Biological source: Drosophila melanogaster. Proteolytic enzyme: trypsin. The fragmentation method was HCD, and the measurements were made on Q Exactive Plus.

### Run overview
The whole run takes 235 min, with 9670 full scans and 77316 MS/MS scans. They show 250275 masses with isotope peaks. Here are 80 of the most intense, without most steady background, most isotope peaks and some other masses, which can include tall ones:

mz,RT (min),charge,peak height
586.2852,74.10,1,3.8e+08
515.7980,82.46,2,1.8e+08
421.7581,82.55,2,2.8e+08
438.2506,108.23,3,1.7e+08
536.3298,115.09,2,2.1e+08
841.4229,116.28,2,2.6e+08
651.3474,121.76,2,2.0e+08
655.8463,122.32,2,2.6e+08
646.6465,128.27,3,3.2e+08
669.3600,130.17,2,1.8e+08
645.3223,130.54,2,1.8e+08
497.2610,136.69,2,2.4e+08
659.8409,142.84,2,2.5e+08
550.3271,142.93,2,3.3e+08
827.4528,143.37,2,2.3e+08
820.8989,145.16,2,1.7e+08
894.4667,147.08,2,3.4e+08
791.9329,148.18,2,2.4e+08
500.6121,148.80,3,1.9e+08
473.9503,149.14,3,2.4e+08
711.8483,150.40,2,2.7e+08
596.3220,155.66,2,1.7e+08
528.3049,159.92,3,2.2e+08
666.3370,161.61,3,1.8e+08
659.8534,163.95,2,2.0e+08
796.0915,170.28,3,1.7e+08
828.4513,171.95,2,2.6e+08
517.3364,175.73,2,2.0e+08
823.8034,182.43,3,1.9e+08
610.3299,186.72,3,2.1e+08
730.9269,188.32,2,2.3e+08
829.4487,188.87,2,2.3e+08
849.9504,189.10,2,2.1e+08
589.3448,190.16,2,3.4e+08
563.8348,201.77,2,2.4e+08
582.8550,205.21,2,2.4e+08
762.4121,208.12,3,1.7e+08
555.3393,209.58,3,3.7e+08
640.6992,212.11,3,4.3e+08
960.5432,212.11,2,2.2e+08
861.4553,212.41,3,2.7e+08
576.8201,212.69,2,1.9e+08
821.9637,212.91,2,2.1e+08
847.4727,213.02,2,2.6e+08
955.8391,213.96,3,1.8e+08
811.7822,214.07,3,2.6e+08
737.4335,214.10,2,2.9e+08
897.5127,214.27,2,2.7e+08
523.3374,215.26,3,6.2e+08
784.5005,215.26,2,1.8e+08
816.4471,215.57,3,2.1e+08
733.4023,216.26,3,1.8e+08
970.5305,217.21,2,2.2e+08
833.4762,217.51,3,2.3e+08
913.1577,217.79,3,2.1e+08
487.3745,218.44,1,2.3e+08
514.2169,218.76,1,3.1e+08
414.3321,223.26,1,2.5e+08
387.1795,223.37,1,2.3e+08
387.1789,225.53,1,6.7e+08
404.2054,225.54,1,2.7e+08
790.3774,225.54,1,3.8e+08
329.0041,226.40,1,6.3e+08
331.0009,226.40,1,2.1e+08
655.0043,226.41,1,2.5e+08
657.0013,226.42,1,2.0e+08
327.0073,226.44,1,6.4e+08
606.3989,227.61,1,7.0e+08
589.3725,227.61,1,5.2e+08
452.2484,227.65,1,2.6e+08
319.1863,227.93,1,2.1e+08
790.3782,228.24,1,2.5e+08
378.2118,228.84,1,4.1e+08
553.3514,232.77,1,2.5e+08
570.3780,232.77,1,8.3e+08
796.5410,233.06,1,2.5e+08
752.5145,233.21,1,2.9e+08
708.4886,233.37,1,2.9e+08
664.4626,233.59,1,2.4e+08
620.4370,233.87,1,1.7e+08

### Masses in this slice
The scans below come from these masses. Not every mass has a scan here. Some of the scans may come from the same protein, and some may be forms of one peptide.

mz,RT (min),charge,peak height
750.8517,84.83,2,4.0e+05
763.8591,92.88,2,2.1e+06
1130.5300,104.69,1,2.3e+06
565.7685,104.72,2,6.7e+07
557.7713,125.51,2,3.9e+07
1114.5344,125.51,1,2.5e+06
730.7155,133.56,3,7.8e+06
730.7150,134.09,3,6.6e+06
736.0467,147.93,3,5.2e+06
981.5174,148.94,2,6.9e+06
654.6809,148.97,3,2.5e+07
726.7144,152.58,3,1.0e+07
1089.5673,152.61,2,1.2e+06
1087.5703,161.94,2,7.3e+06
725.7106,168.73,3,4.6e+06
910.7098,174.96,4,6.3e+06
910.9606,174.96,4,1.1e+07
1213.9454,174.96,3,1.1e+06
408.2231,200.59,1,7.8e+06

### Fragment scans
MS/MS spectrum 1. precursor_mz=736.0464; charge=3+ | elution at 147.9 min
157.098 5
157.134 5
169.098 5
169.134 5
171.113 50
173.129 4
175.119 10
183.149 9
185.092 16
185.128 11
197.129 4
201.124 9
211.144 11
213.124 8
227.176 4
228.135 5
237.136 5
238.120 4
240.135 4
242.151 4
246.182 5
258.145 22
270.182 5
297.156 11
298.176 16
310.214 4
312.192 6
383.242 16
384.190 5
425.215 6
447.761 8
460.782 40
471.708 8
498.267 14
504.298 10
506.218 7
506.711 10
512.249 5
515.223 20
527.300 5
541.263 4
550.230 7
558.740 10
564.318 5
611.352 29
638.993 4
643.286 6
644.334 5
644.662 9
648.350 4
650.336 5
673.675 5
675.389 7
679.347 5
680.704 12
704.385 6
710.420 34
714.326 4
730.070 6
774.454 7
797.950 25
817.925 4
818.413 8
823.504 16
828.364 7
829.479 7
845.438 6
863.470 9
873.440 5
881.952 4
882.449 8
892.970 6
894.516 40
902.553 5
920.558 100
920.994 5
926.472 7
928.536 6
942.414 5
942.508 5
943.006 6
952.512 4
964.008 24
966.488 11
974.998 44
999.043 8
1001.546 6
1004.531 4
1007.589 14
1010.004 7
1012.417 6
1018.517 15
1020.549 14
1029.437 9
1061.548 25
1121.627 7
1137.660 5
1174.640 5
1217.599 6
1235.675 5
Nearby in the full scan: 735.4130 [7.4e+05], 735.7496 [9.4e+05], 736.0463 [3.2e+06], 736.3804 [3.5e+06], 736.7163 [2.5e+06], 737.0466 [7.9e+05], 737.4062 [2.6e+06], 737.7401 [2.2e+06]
Candidate: GLSPAQQW(+31.99)ANNSPLVLDHVK (more likely than not)
Source protein: Coatomer subunit alpha (alphaCOP, Q9W0B8), if the peptide is right
Peak assignments: [(157.098, "int. SP-CO"), (169.098, "int. PA"), (171.113, "b2"), (173.129, "int. LS-CO"), (183.149, "int. PL-CO"), (185.092, "int. SP"), (201.124, "int. LS"), (211.144, "int. PL"), (237.136, "int. HV"), (240.135, "b3-H2O"), (246.182, "y2"), (258.145, "b3"), (297.156, "int. PAQ"), (298.176, "int. LSP"), (310.214, "int. PLV"), (383.242, "y3"), (384.190, "int. SPAQ"), (425.215, "int. PAQQ"), (460.782, "y8(2+)"), (498.267, "y4"), (504.298, "y9(2+)"), (611.352, "y5"), (643.286, "int. PAQQW(+31.99)"), (650.336, "y17(3+)"), (679.347, "y18(3+)"), (710.420, "y6"), (714.326, "int. PAQQW(+31.99)A"), (817.925, "y14-H2O(2+)"), (818.413, "y14-NH3(2+)"), (823.504, "y7"), (881.952, "y15-H2O(2+)"), (882.449, "y15-H2O(2+)+i"), (902.553, "y8-H2O"), (920.558, "y8"), (926.472, "y16(2+)"), (966.488, "y17-NH3(2+)"), (974.998, "y17(2+)"), (1007.589, "y9"), (1010.004, "y18-NH3(2+)"), (1018.517, "y18(2+)"), (1121.627, "y10"), (1235.675, "y11")]

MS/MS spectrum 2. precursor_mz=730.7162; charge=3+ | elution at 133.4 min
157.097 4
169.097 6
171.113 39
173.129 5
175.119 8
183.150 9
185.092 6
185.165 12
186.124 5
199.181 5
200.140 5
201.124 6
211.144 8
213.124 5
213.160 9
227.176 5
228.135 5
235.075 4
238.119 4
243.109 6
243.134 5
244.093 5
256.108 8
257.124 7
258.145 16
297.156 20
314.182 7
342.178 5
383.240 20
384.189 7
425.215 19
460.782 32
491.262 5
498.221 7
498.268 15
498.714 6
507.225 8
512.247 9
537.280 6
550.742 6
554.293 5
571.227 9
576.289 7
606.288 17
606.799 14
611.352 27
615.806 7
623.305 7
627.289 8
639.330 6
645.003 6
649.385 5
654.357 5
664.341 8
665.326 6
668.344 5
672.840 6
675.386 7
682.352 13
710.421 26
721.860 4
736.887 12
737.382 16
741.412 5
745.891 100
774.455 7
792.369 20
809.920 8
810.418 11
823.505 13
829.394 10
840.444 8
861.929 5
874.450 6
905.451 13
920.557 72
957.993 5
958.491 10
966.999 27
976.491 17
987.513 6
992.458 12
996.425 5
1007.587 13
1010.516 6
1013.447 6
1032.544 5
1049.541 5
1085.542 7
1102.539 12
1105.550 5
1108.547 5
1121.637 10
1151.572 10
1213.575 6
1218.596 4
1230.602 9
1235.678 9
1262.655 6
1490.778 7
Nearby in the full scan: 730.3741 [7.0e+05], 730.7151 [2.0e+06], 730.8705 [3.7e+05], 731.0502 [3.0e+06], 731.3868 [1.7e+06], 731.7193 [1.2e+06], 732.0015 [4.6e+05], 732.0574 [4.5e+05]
Candidate: GLSPAQQW(+15.99)ANNSPLVLDHVK (more likely than not)
Source protein: Coatomer subunit alpha (alphaCOP, Q9W0B8), if the peptide is right
Peak assignments: [(157.097, "int. SP-CO"), (169.097, "int. PA"), (171.113, "b2"), (173.129, "int. LS-CO"), (183.150, "int. PL-CO"), (185.092, "int. SP"), (185.165, "int. LV-CO"), (201.124, "int. LS"), (211.144, "int. PL"), (213.160, "int. LV"), (257.124, "int. QQ"), (258.145, "b3"), (297.156, "int. PAQ"), (383.240, "y3"), (384.189, "int. SPAQ"), (425.215, "int. PAQQ"), (460.782, "y8(2+)"), (498.268, "y4"), (554.293, "b6"), (611.352, "y5"), (627.289, "int. PAQQW(+15.99)"), (645.003, "y17(3+)"), (654.357, "a7"), (664.341, "b7-H2O"), (665.326, "b7-NH3"), (675.386, "int. PLVLDH"), (682.352, "b7"), (710.421, "y6"), (745.891, "y13-H2O(2+)"), (809.920, "y14-H2O(2+)"), (810.418, "y14-NH3(2+)"), (823.505, "y7"), (874.450, "y15-NH3(2+)"), (920.557, "y8"), (957.993, "y17-H2O(2+)"), (958.491, "y17-NH3(2+)"), (966.999, "y17(2+)"), (1007.587, "y9"), (1010.516, "y18(2+)"), (1121.637, "y10"), (1235.678, "y11"), (1490.778, "y13-H2O")]

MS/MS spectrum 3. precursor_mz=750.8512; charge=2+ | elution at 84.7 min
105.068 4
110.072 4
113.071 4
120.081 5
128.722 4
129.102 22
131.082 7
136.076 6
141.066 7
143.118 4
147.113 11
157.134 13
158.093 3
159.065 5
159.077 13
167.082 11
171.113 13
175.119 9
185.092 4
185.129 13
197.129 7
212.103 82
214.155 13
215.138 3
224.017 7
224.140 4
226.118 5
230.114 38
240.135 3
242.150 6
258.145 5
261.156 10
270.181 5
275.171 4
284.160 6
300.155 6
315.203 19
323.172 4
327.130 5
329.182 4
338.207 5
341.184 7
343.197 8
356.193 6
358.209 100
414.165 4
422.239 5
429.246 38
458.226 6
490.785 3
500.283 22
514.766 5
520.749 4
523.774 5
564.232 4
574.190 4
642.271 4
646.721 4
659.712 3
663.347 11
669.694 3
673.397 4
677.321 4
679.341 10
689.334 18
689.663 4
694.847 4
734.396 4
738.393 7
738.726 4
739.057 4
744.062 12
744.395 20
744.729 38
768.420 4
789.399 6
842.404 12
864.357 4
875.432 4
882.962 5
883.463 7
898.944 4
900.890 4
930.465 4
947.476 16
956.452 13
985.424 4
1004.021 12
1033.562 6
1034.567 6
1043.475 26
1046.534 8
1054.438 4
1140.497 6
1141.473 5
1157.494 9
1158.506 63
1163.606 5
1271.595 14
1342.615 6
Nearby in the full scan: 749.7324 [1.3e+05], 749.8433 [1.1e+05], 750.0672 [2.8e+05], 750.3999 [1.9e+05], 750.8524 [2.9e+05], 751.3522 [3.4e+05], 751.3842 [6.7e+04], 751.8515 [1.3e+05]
Candidate: no reliable match

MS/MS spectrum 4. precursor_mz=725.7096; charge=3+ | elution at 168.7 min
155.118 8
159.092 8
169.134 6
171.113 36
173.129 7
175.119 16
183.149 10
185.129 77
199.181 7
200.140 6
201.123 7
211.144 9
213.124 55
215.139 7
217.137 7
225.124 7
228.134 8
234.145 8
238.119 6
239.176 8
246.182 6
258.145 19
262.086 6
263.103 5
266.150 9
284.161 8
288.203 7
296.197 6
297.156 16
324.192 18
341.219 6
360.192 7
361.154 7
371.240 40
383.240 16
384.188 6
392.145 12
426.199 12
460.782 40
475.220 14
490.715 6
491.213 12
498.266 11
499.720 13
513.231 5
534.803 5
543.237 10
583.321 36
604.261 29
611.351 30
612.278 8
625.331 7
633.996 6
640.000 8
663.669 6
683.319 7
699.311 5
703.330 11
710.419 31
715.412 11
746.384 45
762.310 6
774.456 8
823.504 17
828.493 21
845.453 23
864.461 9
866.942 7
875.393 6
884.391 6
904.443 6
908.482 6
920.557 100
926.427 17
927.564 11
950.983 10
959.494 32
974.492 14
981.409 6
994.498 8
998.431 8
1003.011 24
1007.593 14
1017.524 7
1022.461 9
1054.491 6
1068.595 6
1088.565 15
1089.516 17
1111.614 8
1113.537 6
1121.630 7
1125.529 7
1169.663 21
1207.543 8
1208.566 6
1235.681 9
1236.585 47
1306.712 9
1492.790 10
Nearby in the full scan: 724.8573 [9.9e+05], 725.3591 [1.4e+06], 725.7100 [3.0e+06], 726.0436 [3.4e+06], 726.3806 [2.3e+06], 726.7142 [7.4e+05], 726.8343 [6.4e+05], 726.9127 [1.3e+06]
Candidate: GLSPAQ(+0.98)QWANNSPLVLDHVK (about even) or GLSPAQQ(+0.98)WANNSPLVLDHVK (about even)
The peaks do not settle the modification site.
Source protein: Coatomer subunit alpha (alphaCOP, Q9W0B8)
Peak assignments (first sequence): [(159.092, "immonium W"), (171.113, "b2"), (246.182, "y2"), (258.145, "b3"), (383.240, "y3"), (426.199, "int. PAQ(+0.98)Q"), (460.782, "y8(2+)"), (498.266, "y4"), (611.351, "y5"), (612.278, "int. PAQ(+0.98)QW"), (640.000, "y17(3+)"), (683.319, "int. PAQ(+0.98)QWA"), (710.419, "y6"), (823.504, "y7"), (866.942, "y15-NH3(2+)"), (920.557, "y8"), (950.983, "y17-NH3(2+)"), (959.494, "y17(2+)"), (994.498, "y18-NH3(2+)"), (1003.011, "y18(2+)"), (1007.593, "y9"), (1054.491, "b10"), (1121.630, "y10"), (1235.681, "y11"), (1306.712, "y12"), (1492.790, "y13")]

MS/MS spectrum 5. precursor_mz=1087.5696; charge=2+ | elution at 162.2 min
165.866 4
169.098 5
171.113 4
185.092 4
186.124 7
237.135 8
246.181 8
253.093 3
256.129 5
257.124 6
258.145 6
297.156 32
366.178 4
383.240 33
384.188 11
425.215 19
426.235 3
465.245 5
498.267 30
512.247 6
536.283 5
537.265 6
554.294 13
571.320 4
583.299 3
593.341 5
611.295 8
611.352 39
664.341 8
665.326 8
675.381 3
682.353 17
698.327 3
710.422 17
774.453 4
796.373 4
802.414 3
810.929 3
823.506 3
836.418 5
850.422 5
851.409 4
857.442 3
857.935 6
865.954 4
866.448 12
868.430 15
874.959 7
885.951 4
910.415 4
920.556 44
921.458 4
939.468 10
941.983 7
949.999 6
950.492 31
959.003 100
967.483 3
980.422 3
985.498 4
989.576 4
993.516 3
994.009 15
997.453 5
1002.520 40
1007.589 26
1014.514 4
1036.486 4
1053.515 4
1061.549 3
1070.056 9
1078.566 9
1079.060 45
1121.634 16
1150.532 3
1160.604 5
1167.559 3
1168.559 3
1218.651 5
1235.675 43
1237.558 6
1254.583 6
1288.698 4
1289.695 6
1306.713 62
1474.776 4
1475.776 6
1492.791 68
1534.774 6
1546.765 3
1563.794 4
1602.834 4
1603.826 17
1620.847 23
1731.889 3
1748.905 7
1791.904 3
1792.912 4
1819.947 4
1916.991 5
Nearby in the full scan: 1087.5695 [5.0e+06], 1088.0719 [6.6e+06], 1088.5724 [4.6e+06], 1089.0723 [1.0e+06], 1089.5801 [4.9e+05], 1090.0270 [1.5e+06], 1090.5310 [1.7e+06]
Candidate: GLSPAQQWANNSPLVLDHVK (almost certain)
Source protein: Coatomer subunit alpha (alphaCOP, Q9W0B8)
Peak assignments: [(169.098, "int. PA"), (171.113, "b2"), (185.092, "int. SP"), (237.135, "int. HV"), (246.181, "y2"), (253.093, "int. DH"), (256.129, "int. SPA"), (257.124, "int. QQ"), (258.145, "b3"), (297.156, "int. PAQ"), (366.178, "int. LDH"), (383.240, "y3"), (384.188, "int. SPAQ"), (425.215, "int. PAQQ"), (426.235, "b5"), (465.245, "int. VLDH"), (498.267, "y4"), (536.283, "b6-H2O"), (537.265, "b6-NH3"), (554.294, "b6"), (593.341, "y5-H2O"), (611.295, "int. PAQQW"), (611.352, "y5"), (664.341, "b7-H2O"), (665.326, "b7-NH3"), (675.381, "int. PLVLDH"), (682.353, "b7"), (710.422, "y6"), (802.414, "y14-NH3(2+)"), (810.929, "y14(2+)"), (823.506, "y7"), (850.422, "b8-H2O"), (851.409, "b8-NH3"), (865.954, "y15-H2O(2+)"), (866.448, "y15-NH3(2+)"), (868.430, "b8"), (874.959, "y15(2+)"), (920.556, "y8"), (921.458, "b9-H2O"), (939.468, "b9"), (949.999, "y17-H2O(2+)"), (950.492, "y17-NH3(2+)"), (959.003, "y17(2+)"), (989.576, "y9-H2O"), (993.516, "y18-H2O(2+)"), (994.009, "y18-NH3(2+)"), (1002.520, "y18(2+)"), (1007.589, "y9"), (1014.514, "b19(2+)"), (1036.486, "b10-NH3"), (1053.515, "b10"), (1078.566, "precursor-H2O(2+)"), (1079.060, "precursor-NH3(2+)"), (1121.634, "y10"), (1150.532, "b11-NH3"), (1167.559, "b11"), (1168.559, "b11+i"), (1218.651, "y11-NH3"), (1235.675, "y11"), (1237.558, "b12-NH3"), (1254.583, "b12"), (1288.698, "y12-H2O"), (1289.695, "y12-NH3"), (1306.713, "y12"), (1474.776, "y13-H2O"), (1475.776, "y13-NH3"), (1492.791, "y13"), (1546.765, "b15-NH3"), (1563.794, "b15"), (1602.834, "y14-H2O"), (1603.826, "y14-NH3"), (1620.847, "y14"), (1731.889, "y15-NH3"), (1748.905, "y15"), (1791.904, "b17"), (1792.912, "b17+i"), (1819.947, "y16"), (1916.991, "y17")]

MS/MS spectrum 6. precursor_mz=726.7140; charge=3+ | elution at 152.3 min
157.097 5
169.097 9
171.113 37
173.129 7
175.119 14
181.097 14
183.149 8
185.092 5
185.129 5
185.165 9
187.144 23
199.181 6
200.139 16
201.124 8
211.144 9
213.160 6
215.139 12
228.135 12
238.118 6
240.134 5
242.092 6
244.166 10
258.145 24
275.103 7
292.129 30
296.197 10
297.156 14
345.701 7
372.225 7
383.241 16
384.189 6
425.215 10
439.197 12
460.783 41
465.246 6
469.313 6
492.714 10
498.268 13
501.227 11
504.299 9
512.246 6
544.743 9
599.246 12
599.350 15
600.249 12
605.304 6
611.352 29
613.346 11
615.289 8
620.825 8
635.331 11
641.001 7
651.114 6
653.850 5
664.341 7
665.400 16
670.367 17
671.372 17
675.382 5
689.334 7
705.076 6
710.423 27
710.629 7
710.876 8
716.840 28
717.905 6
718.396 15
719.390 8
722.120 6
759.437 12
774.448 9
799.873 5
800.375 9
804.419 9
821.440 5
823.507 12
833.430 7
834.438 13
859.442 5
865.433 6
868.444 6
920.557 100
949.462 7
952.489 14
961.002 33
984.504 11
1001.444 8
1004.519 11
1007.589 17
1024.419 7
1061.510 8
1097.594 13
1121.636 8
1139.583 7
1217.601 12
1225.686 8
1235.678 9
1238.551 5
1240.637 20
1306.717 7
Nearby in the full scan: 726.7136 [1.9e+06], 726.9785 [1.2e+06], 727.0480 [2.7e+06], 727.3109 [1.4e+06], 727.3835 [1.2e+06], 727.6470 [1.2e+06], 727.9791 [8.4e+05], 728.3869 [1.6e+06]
Relative to scan 5, the neutral mass is about 4.00 Da heavier. Recurring here: scan 5's y5, y6, y7, y8, y9, y10, y11 and y12. Moved by the same mass, divided by the ion's charge: scan 5's y17(2+) to 961.002, y18(2+) to 1004.519.
Candidate: GLSPAQQW(+3.99)ANNSPLVLDHVK (highly likely)
Source protein: Coatomer subunit alpha (alphaCOP, Q9W0B8)
Peak assignments: [(171.113, "b2"), (240.134, "b3-H2O"), (258.145, "b3"), (297.156, "int. PAQ"), (383.241, "y3"), (384.189, "int. SPAQ"), (425.215, "int. PAQQ"), (460.783, "y8(2+)"), (465.246, "int. VLDH"), (498.268, "y4"), (504.299, "y9(2+)"), (611.352, "y5"), (615.289, "int. PAQQW(+3.99)"), (641.001, "y17(3+)"), (664.341, "b7-H2O"), (675.382, "int. PLVLDH"), (710.423, "y6"), (804.419, "y14-NH3(2+)"), (823.507, "y7"), (868.444, "y15-NH3(2+)"), (920.557, "y8"), (952.489, "y17-NH3(2+)"), (961.002, "y17(2+)"), (1004.519, "y18(2+)"), (1007.589, "y9"), (1121.636, "y10"), (1235.678, "y11"), (1306.717, "y12")]

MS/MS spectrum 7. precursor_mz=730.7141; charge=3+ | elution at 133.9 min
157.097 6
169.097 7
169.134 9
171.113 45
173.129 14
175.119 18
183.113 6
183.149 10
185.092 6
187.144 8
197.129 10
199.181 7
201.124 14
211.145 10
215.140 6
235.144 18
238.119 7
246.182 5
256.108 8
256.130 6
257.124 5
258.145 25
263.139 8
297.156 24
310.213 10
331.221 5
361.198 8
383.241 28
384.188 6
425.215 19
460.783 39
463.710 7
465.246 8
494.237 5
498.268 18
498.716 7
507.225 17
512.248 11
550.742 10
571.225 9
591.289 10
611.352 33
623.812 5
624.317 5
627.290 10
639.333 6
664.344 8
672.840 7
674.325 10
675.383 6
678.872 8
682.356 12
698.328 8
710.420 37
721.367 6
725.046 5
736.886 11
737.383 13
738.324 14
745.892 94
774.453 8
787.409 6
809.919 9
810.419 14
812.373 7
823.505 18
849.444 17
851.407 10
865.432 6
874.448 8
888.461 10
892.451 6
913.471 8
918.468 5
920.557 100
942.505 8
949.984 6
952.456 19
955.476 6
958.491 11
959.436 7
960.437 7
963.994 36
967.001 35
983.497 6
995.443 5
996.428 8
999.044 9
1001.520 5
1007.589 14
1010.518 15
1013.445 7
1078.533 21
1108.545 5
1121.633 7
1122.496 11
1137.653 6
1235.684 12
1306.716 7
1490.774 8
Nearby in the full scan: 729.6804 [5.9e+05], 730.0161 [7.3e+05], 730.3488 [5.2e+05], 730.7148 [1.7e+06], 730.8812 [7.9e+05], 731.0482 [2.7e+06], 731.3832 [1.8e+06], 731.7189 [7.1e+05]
Compared with scan 5, this peptide measures about 16.00 Da heavier. Recurring here: that scan's y5, y6, y7, y8, y9, y10, y11 and y12. Shifted by that mass, divided by the ion's charge: that scan's y17(2+) to 967.001, y18(2+) to 1010.518.
Candidate: GLSPAQQW(+15.99)ANNSPLVLDHVK (highly likely)
Source protein: Coatomer subunit alpha (alphaCOP, Q9W0B8)
Peak assignments: [(157.097, "int. SP-CO"), (169.097, "int. PA"), (171.113, "b2"), (173.129, "int. LS-CO"), (183.113, "int. LS-H2O"), (183.149, "int. PL-CO"), (185.092, "int. SP"), (201.124, "int. LS"), (211.145, "int. PL"), (238.119, "int. SPA-H2O"), (246.182, "y2"), (256.130, "int. SPA"), (257.124, "int. QQ"), (258.145, "b3"), (297.156, "int. PAQ"), (310.213, "int. PLV"), (383.241, "y3"), (384.188, "int. SPAQ"), (425.215, "int. PAQQ"), (460.783, "y8(2+)"), (465.246, "int. VLDH"), (498.268, "y4"), (611.352, "y5"), (627.290, "int. PAQQW(+15.99)"), (664.344, "b7-H2O"), (675.383, "int. PLVLDH"), (682.356, "b7"), (698.328, "int. PAQQW(+15.99)A"), (710.420, "y6"), (725.046, "precursor-NH3(3+)"), (745.892, "y13-H2O(2+)"), (809.919, "y14-H2O(2+)"), (810.419, "y14-NH3(2+)"), (823.505, "y7"), (874.448, "y15-NH3(2+)"), (918.468, "y16(2+)"), (920.557, "y8"), (958.491, "y17-NH3(2+)"), (967.001, "y17(2+)"), (1001.520, "y18-H2O(2+)"), (1007.589, "y9"), (1010.518, "y18(2+)"), (1121.633, "y10"), (1235.684, "y11"), (1306.716, "y12"), (1490.774, "y13-H2O")]

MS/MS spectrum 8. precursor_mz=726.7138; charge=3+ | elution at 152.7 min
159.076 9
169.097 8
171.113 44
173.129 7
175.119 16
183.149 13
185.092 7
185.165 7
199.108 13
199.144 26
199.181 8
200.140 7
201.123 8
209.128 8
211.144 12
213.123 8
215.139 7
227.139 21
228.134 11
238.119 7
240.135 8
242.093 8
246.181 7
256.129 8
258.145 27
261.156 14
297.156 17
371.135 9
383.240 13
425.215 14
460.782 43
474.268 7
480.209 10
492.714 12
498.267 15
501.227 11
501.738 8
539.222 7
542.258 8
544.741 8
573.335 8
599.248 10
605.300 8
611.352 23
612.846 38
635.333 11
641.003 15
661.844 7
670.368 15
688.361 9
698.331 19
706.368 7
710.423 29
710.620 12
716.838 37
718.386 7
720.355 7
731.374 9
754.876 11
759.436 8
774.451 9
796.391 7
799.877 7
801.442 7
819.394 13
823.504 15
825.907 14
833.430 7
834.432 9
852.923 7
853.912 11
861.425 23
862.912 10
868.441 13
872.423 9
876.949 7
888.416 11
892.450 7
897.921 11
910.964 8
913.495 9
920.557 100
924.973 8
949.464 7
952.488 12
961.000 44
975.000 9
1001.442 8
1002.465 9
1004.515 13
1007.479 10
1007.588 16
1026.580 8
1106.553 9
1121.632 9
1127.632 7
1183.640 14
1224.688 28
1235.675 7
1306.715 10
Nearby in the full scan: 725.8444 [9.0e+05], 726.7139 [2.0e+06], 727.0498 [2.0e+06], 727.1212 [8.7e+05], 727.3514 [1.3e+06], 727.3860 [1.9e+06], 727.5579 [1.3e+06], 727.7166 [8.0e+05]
Same precursor as scan 6 and at about the same time. Recurring here: scan 6's y8(2+), y9, y10, y11, y12, y17(2+), y17(3+) and y18(2+).
Candidate: GLSPAQQW(+3.99)ANNSPLVLDHVK (highly likely)
Source protein: Coatomer subunit alpha (alphaCOP, Q9W0B8)
Peak assignments: [(171.113, "b2"), (238.119, "int. SPA-H2O"), (240.135, "b3-H2O"), (246.181, "y2"), (256.129, "int. SPA"), (258.145, "b3"), (297.156, "int. PAQ"), (383.240, "y3"), (425.215, "int. PAQQ"), (460.782, "y8(2+)"), (498.267, "y4"), (611.352, "y5"), (641.003, "y17(3+)"), (710.423, "y6"), (823.504, "y7"), (868.441, "y15-NH3(2+)"), (872.423, "b8"), (876.949, "y15(2+)"), (920.557, "y8"), (952.488, "y17-NH3(2+)"), (961.000, "y17(2+)"), (1004.515, "y18(2+)"), (1007.588, "y9"), (1121.632, "y10"), (1235.675, "y11"), (1306.715, "y12")]

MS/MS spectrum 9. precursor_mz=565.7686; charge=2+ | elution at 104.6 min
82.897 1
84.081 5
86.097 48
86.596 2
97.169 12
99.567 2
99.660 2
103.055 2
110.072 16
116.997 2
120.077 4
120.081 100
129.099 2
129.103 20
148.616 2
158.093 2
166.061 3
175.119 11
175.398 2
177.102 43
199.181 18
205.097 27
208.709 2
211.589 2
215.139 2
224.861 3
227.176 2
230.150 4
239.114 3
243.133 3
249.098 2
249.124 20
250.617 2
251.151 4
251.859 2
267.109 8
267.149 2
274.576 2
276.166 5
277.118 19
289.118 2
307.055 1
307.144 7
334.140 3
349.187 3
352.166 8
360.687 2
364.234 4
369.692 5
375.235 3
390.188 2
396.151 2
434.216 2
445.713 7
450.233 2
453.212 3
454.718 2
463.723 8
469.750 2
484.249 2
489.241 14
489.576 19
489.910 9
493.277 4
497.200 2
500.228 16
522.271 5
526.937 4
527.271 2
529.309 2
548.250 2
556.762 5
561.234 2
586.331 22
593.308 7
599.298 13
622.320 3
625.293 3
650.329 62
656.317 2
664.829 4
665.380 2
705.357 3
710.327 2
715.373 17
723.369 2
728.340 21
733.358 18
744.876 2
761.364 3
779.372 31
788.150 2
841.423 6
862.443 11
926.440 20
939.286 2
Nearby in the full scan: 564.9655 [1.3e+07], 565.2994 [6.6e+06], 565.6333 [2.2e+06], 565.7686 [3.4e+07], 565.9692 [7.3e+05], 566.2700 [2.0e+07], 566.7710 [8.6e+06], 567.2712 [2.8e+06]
Candidate: GFFEGAM(+15.99)VTR (almost certain)
Source protein: Coatomer subunit alpha (alphaCOP, Q9W0B8)
Peak assignments: [(120.081, "immonium F"), (158.093, "y1-NH3"), (175.119, "y1"), (177.102, "a2"), (205.097, "b2"), (249.124, "int. FE-CO"), (276.166, "y2"), (277.118, "int. FE"), (334.140, "int. FEG"), (352.166, "b3"), (375.235, "y3"), (390.188, "y7(2+)"), (454.718, "y8-H2O(2+)"), (463.723, "y8(2+)"), (522.271, "y4"), (529.309, "y5-CH4SO"), (556.762, "precursor-H2O(2+)"), (586.331, "y6-CH4SO"), (593.308, "y5"), (650.329, "y6"), (715.373, "y7-CH4SO"), (761.364, "y7-H2O"), (779.372, "y7"), (862.443, "y8-CH4SO"), (926.440, "y8")]
Probable co-eluting peptide: IIHEETKIEVPC(+125.05)R, 3+, precursor 564.63. Ions: b2 227.176, b3 364.234, b4 493.277, y3 500.228, y4 599.298, b5 622.320, b6 723.369, y5 728.340, y6 841.423

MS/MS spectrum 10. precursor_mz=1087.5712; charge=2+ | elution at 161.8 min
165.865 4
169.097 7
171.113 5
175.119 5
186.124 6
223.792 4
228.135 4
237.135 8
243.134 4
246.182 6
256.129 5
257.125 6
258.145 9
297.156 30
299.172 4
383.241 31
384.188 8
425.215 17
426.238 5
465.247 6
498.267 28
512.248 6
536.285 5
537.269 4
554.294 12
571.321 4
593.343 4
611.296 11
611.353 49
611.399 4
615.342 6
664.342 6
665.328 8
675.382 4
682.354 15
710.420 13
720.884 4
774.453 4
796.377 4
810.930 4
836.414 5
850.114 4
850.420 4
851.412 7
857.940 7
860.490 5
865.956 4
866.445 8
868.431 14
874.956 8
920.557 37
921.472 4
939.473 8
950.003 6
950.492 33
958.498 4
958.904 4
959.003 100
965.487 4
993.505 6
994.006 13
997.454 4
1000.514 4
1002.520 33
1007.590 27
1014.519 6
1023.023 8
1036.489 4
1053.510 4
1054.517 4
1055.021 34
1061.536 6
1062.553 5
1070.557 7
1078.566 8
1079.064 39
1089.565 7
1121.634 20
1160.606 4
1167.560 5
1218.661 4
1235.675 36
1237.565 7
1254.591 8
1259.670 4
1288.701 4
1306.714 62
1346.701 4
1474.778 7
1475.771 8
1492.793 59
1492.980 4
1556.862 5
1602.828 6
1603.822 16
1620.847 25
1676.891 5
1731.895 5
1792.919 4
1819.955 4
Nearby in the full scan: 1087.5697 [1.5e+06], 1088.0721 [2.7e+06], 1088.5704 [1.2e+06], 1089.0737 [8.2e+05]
The same precursor as scan 5 and at about the same time. Recurring here: scan 5's y12, y13, y14, y14(2+), y15(2+), y16, y17(2+) and y18(2+).
Candidate: GLSPAQQWANNSPLVLDHVK (almost certain)
Source protein: Coatomer subunit alpha (alphaCOP, Q9W0B8)
Peak assignments: [(169.097, "int. PA"), (171.113, "b2"), (237.135, "int. HV"), (246.182, "y2"), (256.129, "int. SPA"), (257.125, "int. QQ"), (258.145, "b3"), (297.156, "int. PAQ"), (383.241, "y3"), (384.188, "int. SPAQ"), (425.215, "int. PAQQ"), (426.238, "b5"), (465.247, "int. VLDH"), (498.267, "y4"), (536.285, "b6-H2O"), (537.269, "b6-NH3"), (554.294, "b6"), (593.343, "y5-H2O"), (611.296, "int. PAQQW"), (611.353, "y5"), (664.342, "b7-H2O"), (665.328, "b7-NH3"), (675.382, "int. PLVLDH"), (682.354, "b7"), (710.420, "y6"), (810.930, "y14(2+)"), (850.420, "b8-H2O"), (851.412, "b8-NH3"), (865.956, "y15-H2O(2+)"), (866.445, "y15-NH3(2+)"), (868.431, "b8"), (874.956, "y15(2+)"), (920.557, "y8"), (939.473, "b9"), (950.003, "y17-H2O(2+)"), (950.492, "y17-NH3(2+)"), (959.003, "y17(2+)"), (993.505, "y18-H2O(2+)"), (994.006, "y18-NH3(2+)"), (1002.520, "y18(2+)"), (1007.590, "y9"), (1014.519, "b19(2+)"), (1036.489, "b10-NH3"), (1053.510, "b10"), (1054.517, "b10+i"), (1078.566, "precursor-H2O(2+)"), (1079.064, "precursor-NH3(2+)"), (1121.634, "y10"), (1167.560, "b11"), (1235.675, "y11"), (1237.565, "b12-NH3"), (1254.591, "b12"), (1288.701, "y12-H2O"), (1306.714, "y12"), (1474.778, "y13-H2O"), (1475.771, "y13-NH3"), (1492.793, "y13"), (1602.828, "y14-H2O"), (1603.822, "y14-NH3"), (1620.847, "y14"), (1676.891, "b16"), (1731.895, "y15-NH3"), (1819.955, "y16")]

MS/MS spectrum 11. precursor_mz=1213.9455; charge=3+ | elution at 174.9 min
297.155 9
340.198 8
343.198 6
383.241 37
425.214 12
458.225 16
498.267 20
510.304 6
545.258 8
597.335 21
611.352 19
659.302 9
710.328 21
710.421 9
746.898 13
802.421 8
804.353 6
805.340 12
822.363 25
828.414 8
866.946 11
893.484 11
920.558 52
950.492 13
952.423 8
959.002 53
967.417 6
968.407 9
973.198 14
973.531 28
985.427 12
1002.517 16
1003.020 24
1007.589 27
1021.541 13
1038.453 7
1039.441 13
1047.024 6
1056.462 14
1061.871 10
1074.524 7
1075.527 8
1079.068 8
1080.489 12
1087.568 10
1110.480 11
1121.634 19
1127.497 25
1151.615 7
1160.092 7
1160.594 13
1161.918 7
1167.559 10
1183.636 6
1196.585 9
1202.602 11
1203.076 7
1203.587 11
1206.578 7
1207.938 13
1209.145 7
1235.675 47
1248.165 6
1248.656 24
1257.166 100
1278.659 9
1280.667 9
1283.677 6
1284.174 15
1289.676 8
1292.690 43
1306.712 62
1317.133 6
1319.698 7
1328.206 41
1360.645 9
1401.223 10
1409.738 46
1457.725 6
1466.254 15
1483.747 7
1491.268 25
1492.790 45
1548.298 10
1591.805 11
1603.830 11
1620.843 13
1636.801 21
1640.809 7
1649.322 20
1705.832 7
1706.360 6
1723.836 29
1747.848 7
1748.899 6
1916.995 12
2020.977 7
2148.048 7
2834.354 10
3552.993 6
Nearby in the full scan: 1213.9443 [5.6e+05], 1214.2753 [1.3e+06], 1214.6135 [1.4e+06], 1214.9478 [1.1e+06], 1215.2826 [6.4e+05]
Against scan 10, the neutral mass is about 1465.69 Da heavier. The peaks in common include scan 10's y9, y10, y11, y12, y13, y14, y17(2+) and y18(2+). Moved by the same mass: scan 10's b2 to 1636.801 (b16 here), b3 to 1723.836 (b17 here), b7 to 2148.048 (b21 here).
Candidate: ASALDSNYYAAPNKGLSPAQQWANNSPLVLDHVK (almost certain)
Source protein: Coatomer subunit alpha (alphaCOP, Q9W0B8)
Peak assignments: [(297.155, "int. PAQ"), (340.198, "int. PNK"), (343.198, "b4"), (383.241, "y3"), (425.214, "int. PAQQ"), (458.225, "b5"), (498.267, "y4"), (510.304, "int. PNKGL"), (545.258, "b6"), (597.335, "int. PNKGLS"), (611.352, "y5"), (659.302, "b7"), (710.421, "y6"), (746.898, "y13(2+)"), (802.421, "y14-NH3(2+)"), (804.353, "b8-H2O"), (805.340, "b8-NH3"), (822.363, "b8"), (920.558, "y8"), (950.492, "y17-NH3(2+)"), (959.002, "y17(2+)"), (967.417, "b9-H2O"), (968.407, "b9-NH3"), (985.427, "b9"), (1002.517, "y18(2+)"), (1003.020, "y18(2+)+i"), (1007.589, "y9"), (1038.453, "b10-H2O"), (1039.441, "b10-NH3"), (1056.462, "b10"), (1074.524, "b21(2+)"), (1079.068, "y20-NH3(2+)"), (1087.568, "y20(2+)"), (1110.480, "b11-NH3"), (1121.634, "y10"), (1127.497, "b11"), (1151.615, "y21(2+)"), (1167.559, "b22(2+)"), (1203.076, "b23(2+)"), (1203.587, "b23(2+)+i"), (1207.938, "precursor-H2O(3+)"), (1235.675, "y11"), (1248.165, "y23-H2O(2+)"), (1248.656, "y23-NH3(2+)"), (1257.166, "y23(2+)"), (1283.677, "y24-H2O(2+)"), (1284.174, "y24-NH3(2+)"), (1289.676, "y12-NH3"), (1292.690, "y24(2+)"), (1306.712, "y12"), (1317.133, "b25(2+)"), (1319.698, "y25-NH3(2+)"), (1328.206, "y25(2+)"), (1360.645, "b26(2+)"), (1401.223, "y26-NH3(2+)"), (1409.738, "y26(2+)"), (1491.268, "y27(2+)"), (1492.790, "y13"), (1548.298, "y28(2+)"), (1591.805, "y29(2+)"), (1603.830, "y14-NH3"), (1620.843, "y14"), (1636.801, "b16"), (1640.809, "y30-NH3(2+)"), (1649.322, "y30(2+)"), (1723.836, "b17"), (1748.899, "y15"), (1916.995, "y17"), (2148.048, "b21")]

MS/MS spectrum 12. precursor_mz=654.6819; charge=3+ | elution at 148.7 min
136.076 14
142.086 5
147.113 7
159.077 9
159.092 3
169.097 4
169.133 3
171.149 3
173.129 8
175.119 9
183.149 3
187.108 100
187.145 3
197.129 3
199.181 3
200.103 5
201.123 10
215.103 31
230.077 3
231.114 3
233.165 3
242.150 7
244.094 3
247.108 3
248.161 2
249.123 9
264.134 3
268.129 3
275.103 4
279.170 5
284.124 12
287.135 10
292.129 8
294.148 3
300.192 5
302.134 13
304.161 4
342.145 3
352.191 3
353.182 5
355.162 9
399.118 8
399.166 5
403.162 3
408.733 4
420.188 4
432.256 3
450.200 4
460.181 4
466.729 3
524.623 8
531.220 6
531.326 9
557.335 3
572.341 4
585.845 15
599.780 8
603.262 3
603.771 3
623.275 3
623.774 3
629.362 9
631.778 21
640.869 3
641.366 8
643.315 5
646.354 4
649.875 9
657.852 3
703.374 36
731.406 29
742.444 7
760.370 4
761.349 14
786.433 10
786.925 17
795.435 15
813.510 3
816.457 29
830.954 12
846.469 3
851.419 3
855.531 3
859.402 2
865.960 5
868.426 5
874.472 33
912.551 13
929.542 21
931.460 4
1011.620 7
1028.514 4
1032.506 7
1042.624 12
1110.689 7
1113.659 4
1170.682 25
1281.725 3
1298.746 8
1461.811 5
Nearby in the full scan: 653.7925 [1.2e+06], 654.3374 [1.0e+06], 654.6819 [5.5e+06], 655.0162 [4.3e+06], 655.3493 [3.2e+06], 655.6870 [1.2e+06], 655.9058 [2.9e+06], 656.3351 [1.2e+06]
Candidate: DVSAQYQGALLLGDVKER (almost certain)
Source protein: Coatomer subunit alpha (alphaCOP, Q9W0B8)
Peak assignments: [(136.076, "immonium Y"), (159.077, "int. SA"), (175.119, "y1"), (187.108, "a2"), (200.103, "int. AQ"), (215.103, "b2"), (242.150, "int. GAL"), (264.134, "int. QY-CO"), (284.124, "b3-H2O"), (287.135, "y2-NH3"), (292.129, "int. QY"), (302.134, "b3"), (304.161, "y2"), (352.191, "y6(2+)"), (355.162, "b4-H2O"), (408.733, "y7(2+)"), (420.188, "int. QYQ"), (432.256, "y3"), (450.200, "int. SAQY"), (531.326, "y4"), (557.335, "y10(2+)"), (585.845, "y11(2+)"), (640.869, "y12-H2O(2+)"), (641.366, "y12-NH3(2+)"), (646.354, "y5"), (649.875, "y12(2+)"), (703.374, "y6"), (731.406, "y13(2+)"), (786.433, "y14-H2O(2+)"), (786.925, "y14-NH3(2+)"), (795.435, "y14(2+)"), (816.457, "y7"), (830.954, "y15(2+)"), (865.960, "y16-NH3(2+)"), (874.472, "y16(2+)"), (929.542, "y8"), (1042.624, "y9"), (1113.659, "y10"), (1170.682, "y11"), (1281.725, "y12-NH3"), (1298.746, "y12"), (1461.811, "y13")]

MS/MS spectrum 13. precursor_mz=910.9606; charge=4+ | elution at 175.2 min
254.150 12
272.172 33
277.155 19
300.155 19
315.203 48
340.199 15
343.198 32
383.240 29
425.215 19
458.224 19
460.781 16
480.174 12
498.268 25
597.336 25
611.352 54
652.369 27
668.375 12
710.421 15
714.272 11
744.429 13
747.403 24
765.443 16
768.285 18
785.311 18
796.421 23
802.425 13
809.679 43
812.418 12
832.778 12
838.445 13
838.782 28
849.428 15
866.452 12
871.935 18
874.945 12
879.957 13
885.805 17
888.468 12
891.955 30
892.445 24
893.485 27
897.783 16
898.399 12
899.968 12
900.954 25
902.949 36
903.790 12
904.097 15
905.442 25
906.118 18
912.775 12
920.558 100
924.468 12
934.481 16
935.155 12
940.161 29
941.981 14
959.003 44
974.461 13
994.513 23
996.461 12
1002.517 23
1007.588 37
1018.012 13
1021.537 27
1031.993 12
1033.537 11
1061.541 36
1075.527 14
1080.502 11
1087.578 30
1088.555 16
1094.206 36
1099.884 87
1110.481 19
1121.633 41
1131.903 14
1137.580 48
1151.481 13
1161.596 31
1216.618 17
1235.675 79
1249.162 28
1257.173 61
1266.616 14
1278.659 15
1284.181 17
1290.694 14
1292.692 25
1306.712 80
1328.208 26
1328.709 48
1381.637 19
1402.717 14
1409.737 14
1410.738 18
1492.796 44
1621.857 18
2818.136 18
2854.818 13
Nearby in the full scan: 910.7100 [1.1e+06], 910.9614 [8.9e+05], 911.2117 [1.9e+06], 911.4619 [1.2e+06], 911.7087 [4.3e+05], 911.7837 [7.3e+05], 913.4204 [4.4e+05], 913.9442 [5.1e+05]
Candidate: ASALDSNYYAAPNKGLSPAQQWANNSPLVLDHVK isolated at M+1 (highly likely)
Source protein: Coatomer subunit alpha (alphaCOP, Q9W0B8)
Peak assignments: [(300.155, "int. ALD"), (315.203, "a4"), (340.199, "int. PNK"), (343.198, "b4"), (383.240, "y3"), (425.215, "int. PAQQ"), (458.224, "b5"), (460.781, "y8(2+)"), (480.174, "int. DSNY"), (498.268, "y4"), (597.336, "int. PNKGLS"), (611.352, "y5"), (710.421, "y6"), (838.445, "y23(3+)"), (838.782, "y23(3+)+i"), (866.452, "y15-NH3(2+)"), (885.805, "y25(3+)"), (920.558, "y8"), (940.161, "y26(3+)"), (959.003, "y17(2+)"), (994.513, "y27(3+)"), (1002.517, "y18(2+)"), (1007.588, "y9"), (1061.541, "y29(3+)"), (1087.578, "y20(2+)"), (1099.884, "y30(3+)"), (1110.481, "b11-NH3"), (1121.633, "y10"), (1137.580, "y31(3+)"), (1235.675, "y11"), (1257.173, "y23(2+)"), (1284.181, "y24-NH3(2+)"), (1292.692, "y24(2+)"), (1306.712, "y12"), (1328.208, "y25(2+)"), (1328.709, "y25(2+)+i"), (1409.737, "y26(2+)"), (1492.796, "y13")]

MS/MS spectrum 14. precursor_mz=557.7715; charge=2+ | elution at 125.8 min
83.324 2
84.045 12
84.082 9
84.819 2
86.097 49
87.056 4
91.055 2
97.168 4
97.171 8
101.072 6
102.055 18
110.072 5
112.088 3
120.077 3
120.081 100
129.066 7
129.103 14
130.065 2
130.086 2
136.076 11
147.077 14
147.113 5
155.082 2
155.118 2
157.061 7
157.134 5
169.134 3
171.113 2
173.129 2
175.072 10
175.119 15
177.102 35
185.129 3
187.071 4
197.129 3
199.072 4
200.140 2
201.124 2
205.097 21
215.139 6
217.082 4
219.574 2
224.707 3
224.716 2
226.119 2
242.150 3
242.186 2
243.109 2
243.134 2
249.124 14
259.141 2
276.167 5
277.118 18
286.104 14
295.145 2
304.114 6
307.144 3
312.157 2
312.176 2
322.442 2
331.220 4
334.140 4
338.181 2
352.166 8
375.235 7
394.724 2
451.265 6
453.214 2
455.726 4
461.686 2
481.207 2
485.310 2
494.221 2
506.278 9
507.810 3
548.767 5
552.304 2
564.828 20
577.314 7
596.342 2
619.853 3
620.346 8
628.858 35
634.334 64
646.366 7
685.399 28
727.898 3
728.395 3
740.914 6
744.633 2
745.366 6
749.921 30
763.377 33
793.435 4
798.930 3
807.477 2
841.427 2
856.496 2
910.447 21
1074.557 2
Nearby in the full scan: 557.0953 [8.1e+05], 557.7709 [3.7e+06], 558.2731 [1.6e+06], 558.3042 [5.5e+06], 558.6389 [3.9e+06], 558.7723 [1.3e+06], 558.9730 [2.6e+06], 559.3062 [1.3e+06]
Against scan 9, this peptide measures about 15.99 Da lighter. Shared peaks include that scan's b2, b3, y1, y2 and y3. Moved by the same mass: that scan's y4 to 506.278, y5 to 577.314, y6 to 634.334, y7 to 763.377, y8 to 910.447.
Candidate: GFFEGAMVTR (almost certain)
Source protein: Coatomer subunit alpha (alphaCOP, Q9W0B8)
Peak assignments: [(84.045, "immonium E-H2O"), (101.072, "int. GA-CO"), (102.055, "immonium E"), (112.088, "immonium R-NH3"), (120.081, "immonium F"), (129.066, "int. GA"), (173.129, "int. VT-CO"), (175.119, "y1"), (177.102, "a2"), (187.071, "int. EG"), (201.124, "int. VT"), (205.097, "b2"), (249.124, "int. FE-CO"), (259.141, "y2-NH3"), (276.167, "y2"), (277.118, "int. FE"), (295.145, "int. FF"), (334.140, "int. FEG"), (352.166, "b3"), (375.235, "y3"), (453.214, "a4"), (455.726, "y8(2+)"), (481.207, "b4"), (506.278, "y4"), (548.767, "precursor-H2O(2+)"), (577.314, "y5"), (634.334, "y6"), (745.366, "y7-H2O"), (763.377, "y7"), (910.447, "y8")]

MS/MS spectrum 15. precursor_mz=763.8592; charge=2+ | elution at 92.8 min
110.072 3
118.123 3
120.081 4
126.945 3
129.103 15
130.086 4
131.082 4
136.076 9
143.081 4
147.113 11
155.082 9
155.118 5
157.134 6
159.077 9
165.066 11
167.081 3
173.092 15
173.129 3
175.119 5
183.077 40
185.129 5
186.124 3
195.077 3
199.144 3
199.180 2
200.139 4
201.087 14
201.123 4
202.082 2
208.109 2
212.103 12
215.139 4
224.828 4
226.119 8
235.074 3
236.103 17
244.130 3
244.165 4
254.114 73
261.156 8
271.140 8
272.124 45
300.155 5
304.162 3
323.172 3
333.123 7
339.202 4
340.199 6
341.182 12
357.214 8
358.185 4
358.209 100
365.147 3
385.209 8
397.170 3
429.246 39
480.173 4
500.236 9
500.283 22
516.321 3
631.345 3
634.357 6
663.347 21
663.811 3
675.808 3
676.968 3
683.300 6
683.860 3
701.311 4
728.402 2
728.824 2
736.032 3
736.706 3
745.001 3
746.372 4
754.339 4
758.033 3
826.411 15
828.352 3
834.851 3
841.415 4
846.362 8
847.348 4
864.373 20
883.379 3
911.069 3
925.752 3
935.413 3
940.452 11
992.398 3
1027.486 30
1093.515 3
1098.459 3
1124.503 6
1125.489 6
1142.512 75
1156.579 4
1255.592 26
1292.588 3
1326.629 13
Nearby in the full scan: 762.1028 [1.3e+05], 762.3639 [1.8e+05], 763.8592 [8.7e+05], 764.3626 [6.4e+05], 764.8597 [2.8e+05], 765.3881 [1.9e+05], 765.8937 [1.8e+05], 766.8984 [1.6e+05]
Candidate: (+42.01)-ASALDSNYYAAPNK (highly likely)
Source protein: Coatomer subunit alpha (alphaCOP, Q9W0B8)
Peak assignments: [(129.103, "y1-H2O"), (130.086, "y1-NH3"), (131.082, "int. SA-CO"), (136.076, "immonium Y"), (143.081, "int. AA"), (147.113, "y1"), (157.134, "int. AL-CO"), (159.077, "int. SA"), (173.092, "a2"), (183.077, "b2-H2O"), (185.129, "int. AL"), (201.087, "b2"), (202.082, "int. SN"), (212.103, "int. PN"), (244.130, "a3"), (254.114, "b3-H2O"), (261.156, "y2"), (272.124, "b3"), (300.155, "int. ALD"), (340.199, "y3-H2O"), (341.182, "y3-NH3"), (357.214, "a4"), (358.209, "y3"), (365.147, "int. SNY"), (385.209, "b4"), (429.246, "y4"), (480.173, "int. DSNY"), (500.236, "b5"), (500.283, "y5"), (663.347, "y6"), (683.300, "b7-H2O"), (701.311, "b7"), (826.411, "y7"), (846.362, "b8-H2O"), (847.348, "b8-NH3"), (864.373, "b8"), (940.452, "y8"), (1027.486, "y9"), (1124.503, "y10-H2O"), (1125.489, "y10-NH3"), (1142.512, "y10"), (1255.592, "y11"), (1326.629, "y12")]

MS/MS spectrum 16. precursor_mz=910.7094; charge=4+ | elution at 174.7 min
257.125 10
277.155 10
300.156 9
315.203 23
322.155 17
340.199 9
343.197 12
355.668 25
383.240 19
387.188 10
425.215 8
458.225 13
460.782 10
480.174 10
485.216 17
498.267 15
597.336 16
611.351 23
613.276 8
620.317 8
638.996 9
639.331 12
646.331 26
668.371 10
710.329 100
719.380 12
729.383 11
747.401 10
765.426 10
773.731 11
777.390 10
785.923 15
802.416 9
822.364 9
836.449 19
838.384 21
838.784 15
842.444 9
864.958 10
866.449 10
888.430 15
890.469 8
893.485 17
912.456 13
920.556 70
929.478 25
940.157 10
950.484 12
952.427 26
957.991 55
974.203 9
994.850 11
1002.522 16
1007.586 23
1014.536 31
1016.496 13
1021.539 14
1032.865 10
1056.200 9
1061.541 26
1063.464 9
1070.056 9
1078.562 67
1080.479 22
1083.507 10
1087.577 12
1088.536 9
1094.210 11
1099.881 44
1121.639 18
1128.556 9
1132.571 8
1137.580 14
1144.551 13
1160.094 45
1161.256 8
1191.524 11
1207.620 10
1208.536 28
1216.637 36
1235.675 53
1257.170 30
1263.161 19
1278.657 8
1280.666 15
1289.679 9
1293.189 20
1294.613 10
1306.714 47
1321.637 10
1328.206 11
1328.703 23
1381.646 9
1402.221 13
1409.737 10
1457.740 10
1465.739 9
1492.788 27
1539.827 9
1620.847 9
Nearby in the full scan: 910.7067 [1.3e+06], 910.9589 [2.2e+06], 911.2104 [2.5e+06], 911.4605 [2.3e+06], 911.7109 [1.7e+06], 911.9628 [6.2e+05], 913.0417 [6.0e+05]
The same neutral mass as scan 11, in a different charge state and at about the same time. The peaks in common include that scan's y12, y13, y14, y18(2+), y20(2+), y23(2+), y25(2+) and y26(2+).
Candidate: ASALDSNYYAAPNKGLSPAQQWANNSPLVLDHVK (almost certain)
Source protein: Coatomer subunit alpha (alphaCOP, Q9W0B8)
Peak assignments: [(300.156, "int. ALD"), (315.203, "a4"), (340.199, "int. PNK"), (343.197, "b4"), (383.240, "y3"), (387.188, "int. SALD"), (425.215, "int. PAQQ"), (458.225, "b5"), (460.782, "y8(2+)"), (480.174, "int. DSNY"), (498.267, "y4"), (597.336, "int. PNKGLS"), (611.351, "y5"), (802.416, "y14-NH3(2+)"), (822.364, "b8"), (866.449, "y15-NH3(2+)"), (920.556, "y8"), (940.157, "y26(3+)"), (950.484, "y17-NH3(2+)"), (1002.522, "y18(2+)"), (1007.586, "y9"), (1061.541, "y29(3+)"), (1078.562, "y20-H2O(2+)"), (1087.577, "y20(2+)"), (1099.881, "y30(3+)"), (1121.639, "y10"), (1137.580, "y31(3+)"), (1161.256, "y32(3+)"), (1235.675, "y11"), (1257.170, "y23(2+)"), (1289.679, "y12-NH3"), (1306.714, "y12"), (1328.206, "y25(2+)"), (1328.703, "y25(2+)+i"), (1409.737, "y26(2+)"), (1492.788, "y13"), (1620.847, "y14")]
Probable co-eluting peptide: KLSHLLATHDLC(+125.05)ITGEGLQYLQQNQPQYM(+15.99)R, 4+, precursor 910.71. Ions: y2 322.155, y3 485.216, y4 613.276, y5 710.329, y6 838.384, y7 952.427, y10 1321.637

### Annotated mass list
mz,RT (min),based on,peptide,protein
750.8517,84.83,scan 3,unlabelled,-
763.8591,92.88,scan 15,(+42.01)-ASALDSNYYAAPNK,alphaCOP
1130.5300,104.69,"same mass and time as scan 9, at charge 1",GFFEGAM(+15.99)VTR,alphaCOP
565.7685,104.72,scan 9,GFFEGAM(+15.99)VTR,alphaCOP
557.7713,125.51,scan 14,GFFEGAMVTR,alphaCOP
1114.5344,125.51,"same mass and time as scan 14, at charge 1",GFFEGAMVTR,alphaCOP
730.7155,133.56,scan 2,GLSPAQQW(+15.99)ANNSPLVLDHVK (uncertain),"alphaCOP, if the peptide is right"
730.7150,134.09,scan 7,GLSPAQQW(+15.99)ANNSPLVLDHVK,alphaCOP
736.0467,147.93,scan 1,GLSPAQQW(+31.99)ANNSPLVLDHVK (uncertain),"alphaCOP, if the peptide is right"
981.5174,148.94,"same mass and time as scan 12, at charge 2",DVSAQYQGALLLGDVKER,alphaCOP
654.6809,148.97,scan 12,DVSAQYQGALLLGDVKER,alphaCOP
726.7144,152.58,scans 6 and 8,GLSPAQQW(+3.99)ANNSPLVLDHVK,alphaCOP
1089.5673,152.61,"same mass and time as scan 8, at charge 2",GLSPAQQW(+3.99)ANNSPLVLDHVK,alphaCOP
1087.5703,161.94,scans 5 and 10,GLSPAQQWANNSPLVLDHVK,alphaCOP
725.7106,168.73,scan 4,GLSPAQ(+0.98)QWANNSPLVLDHVK (site uncertain),alphaCOP
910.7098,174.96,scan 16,ASALDSNYYAAPNKGLSPAQQWANNSPLVLDHVK,alphaCOP
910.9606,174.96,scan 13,ASALDSNYYAAPNKGLSPAQQWANNSPLVLDHVK isolated at M+1,alphaCOP
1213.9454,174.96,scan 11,ASALDSNYYAAPNKGLSPAQQWANNSPLVLDHVK,alphaCOP
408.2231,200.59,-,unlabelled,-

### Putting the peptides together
- Scans 4, 5, 6, 7, 8, 9, 10, 11, 12, 13, 14, 15 and 16: 5 peptides of Coatomer subunit alpha (alphaCOP, Q9W0B8). These scans cover residues 727-744, 815-824 and 909-942 of its 1234 residues. Scans 1 and 2 may belong here too.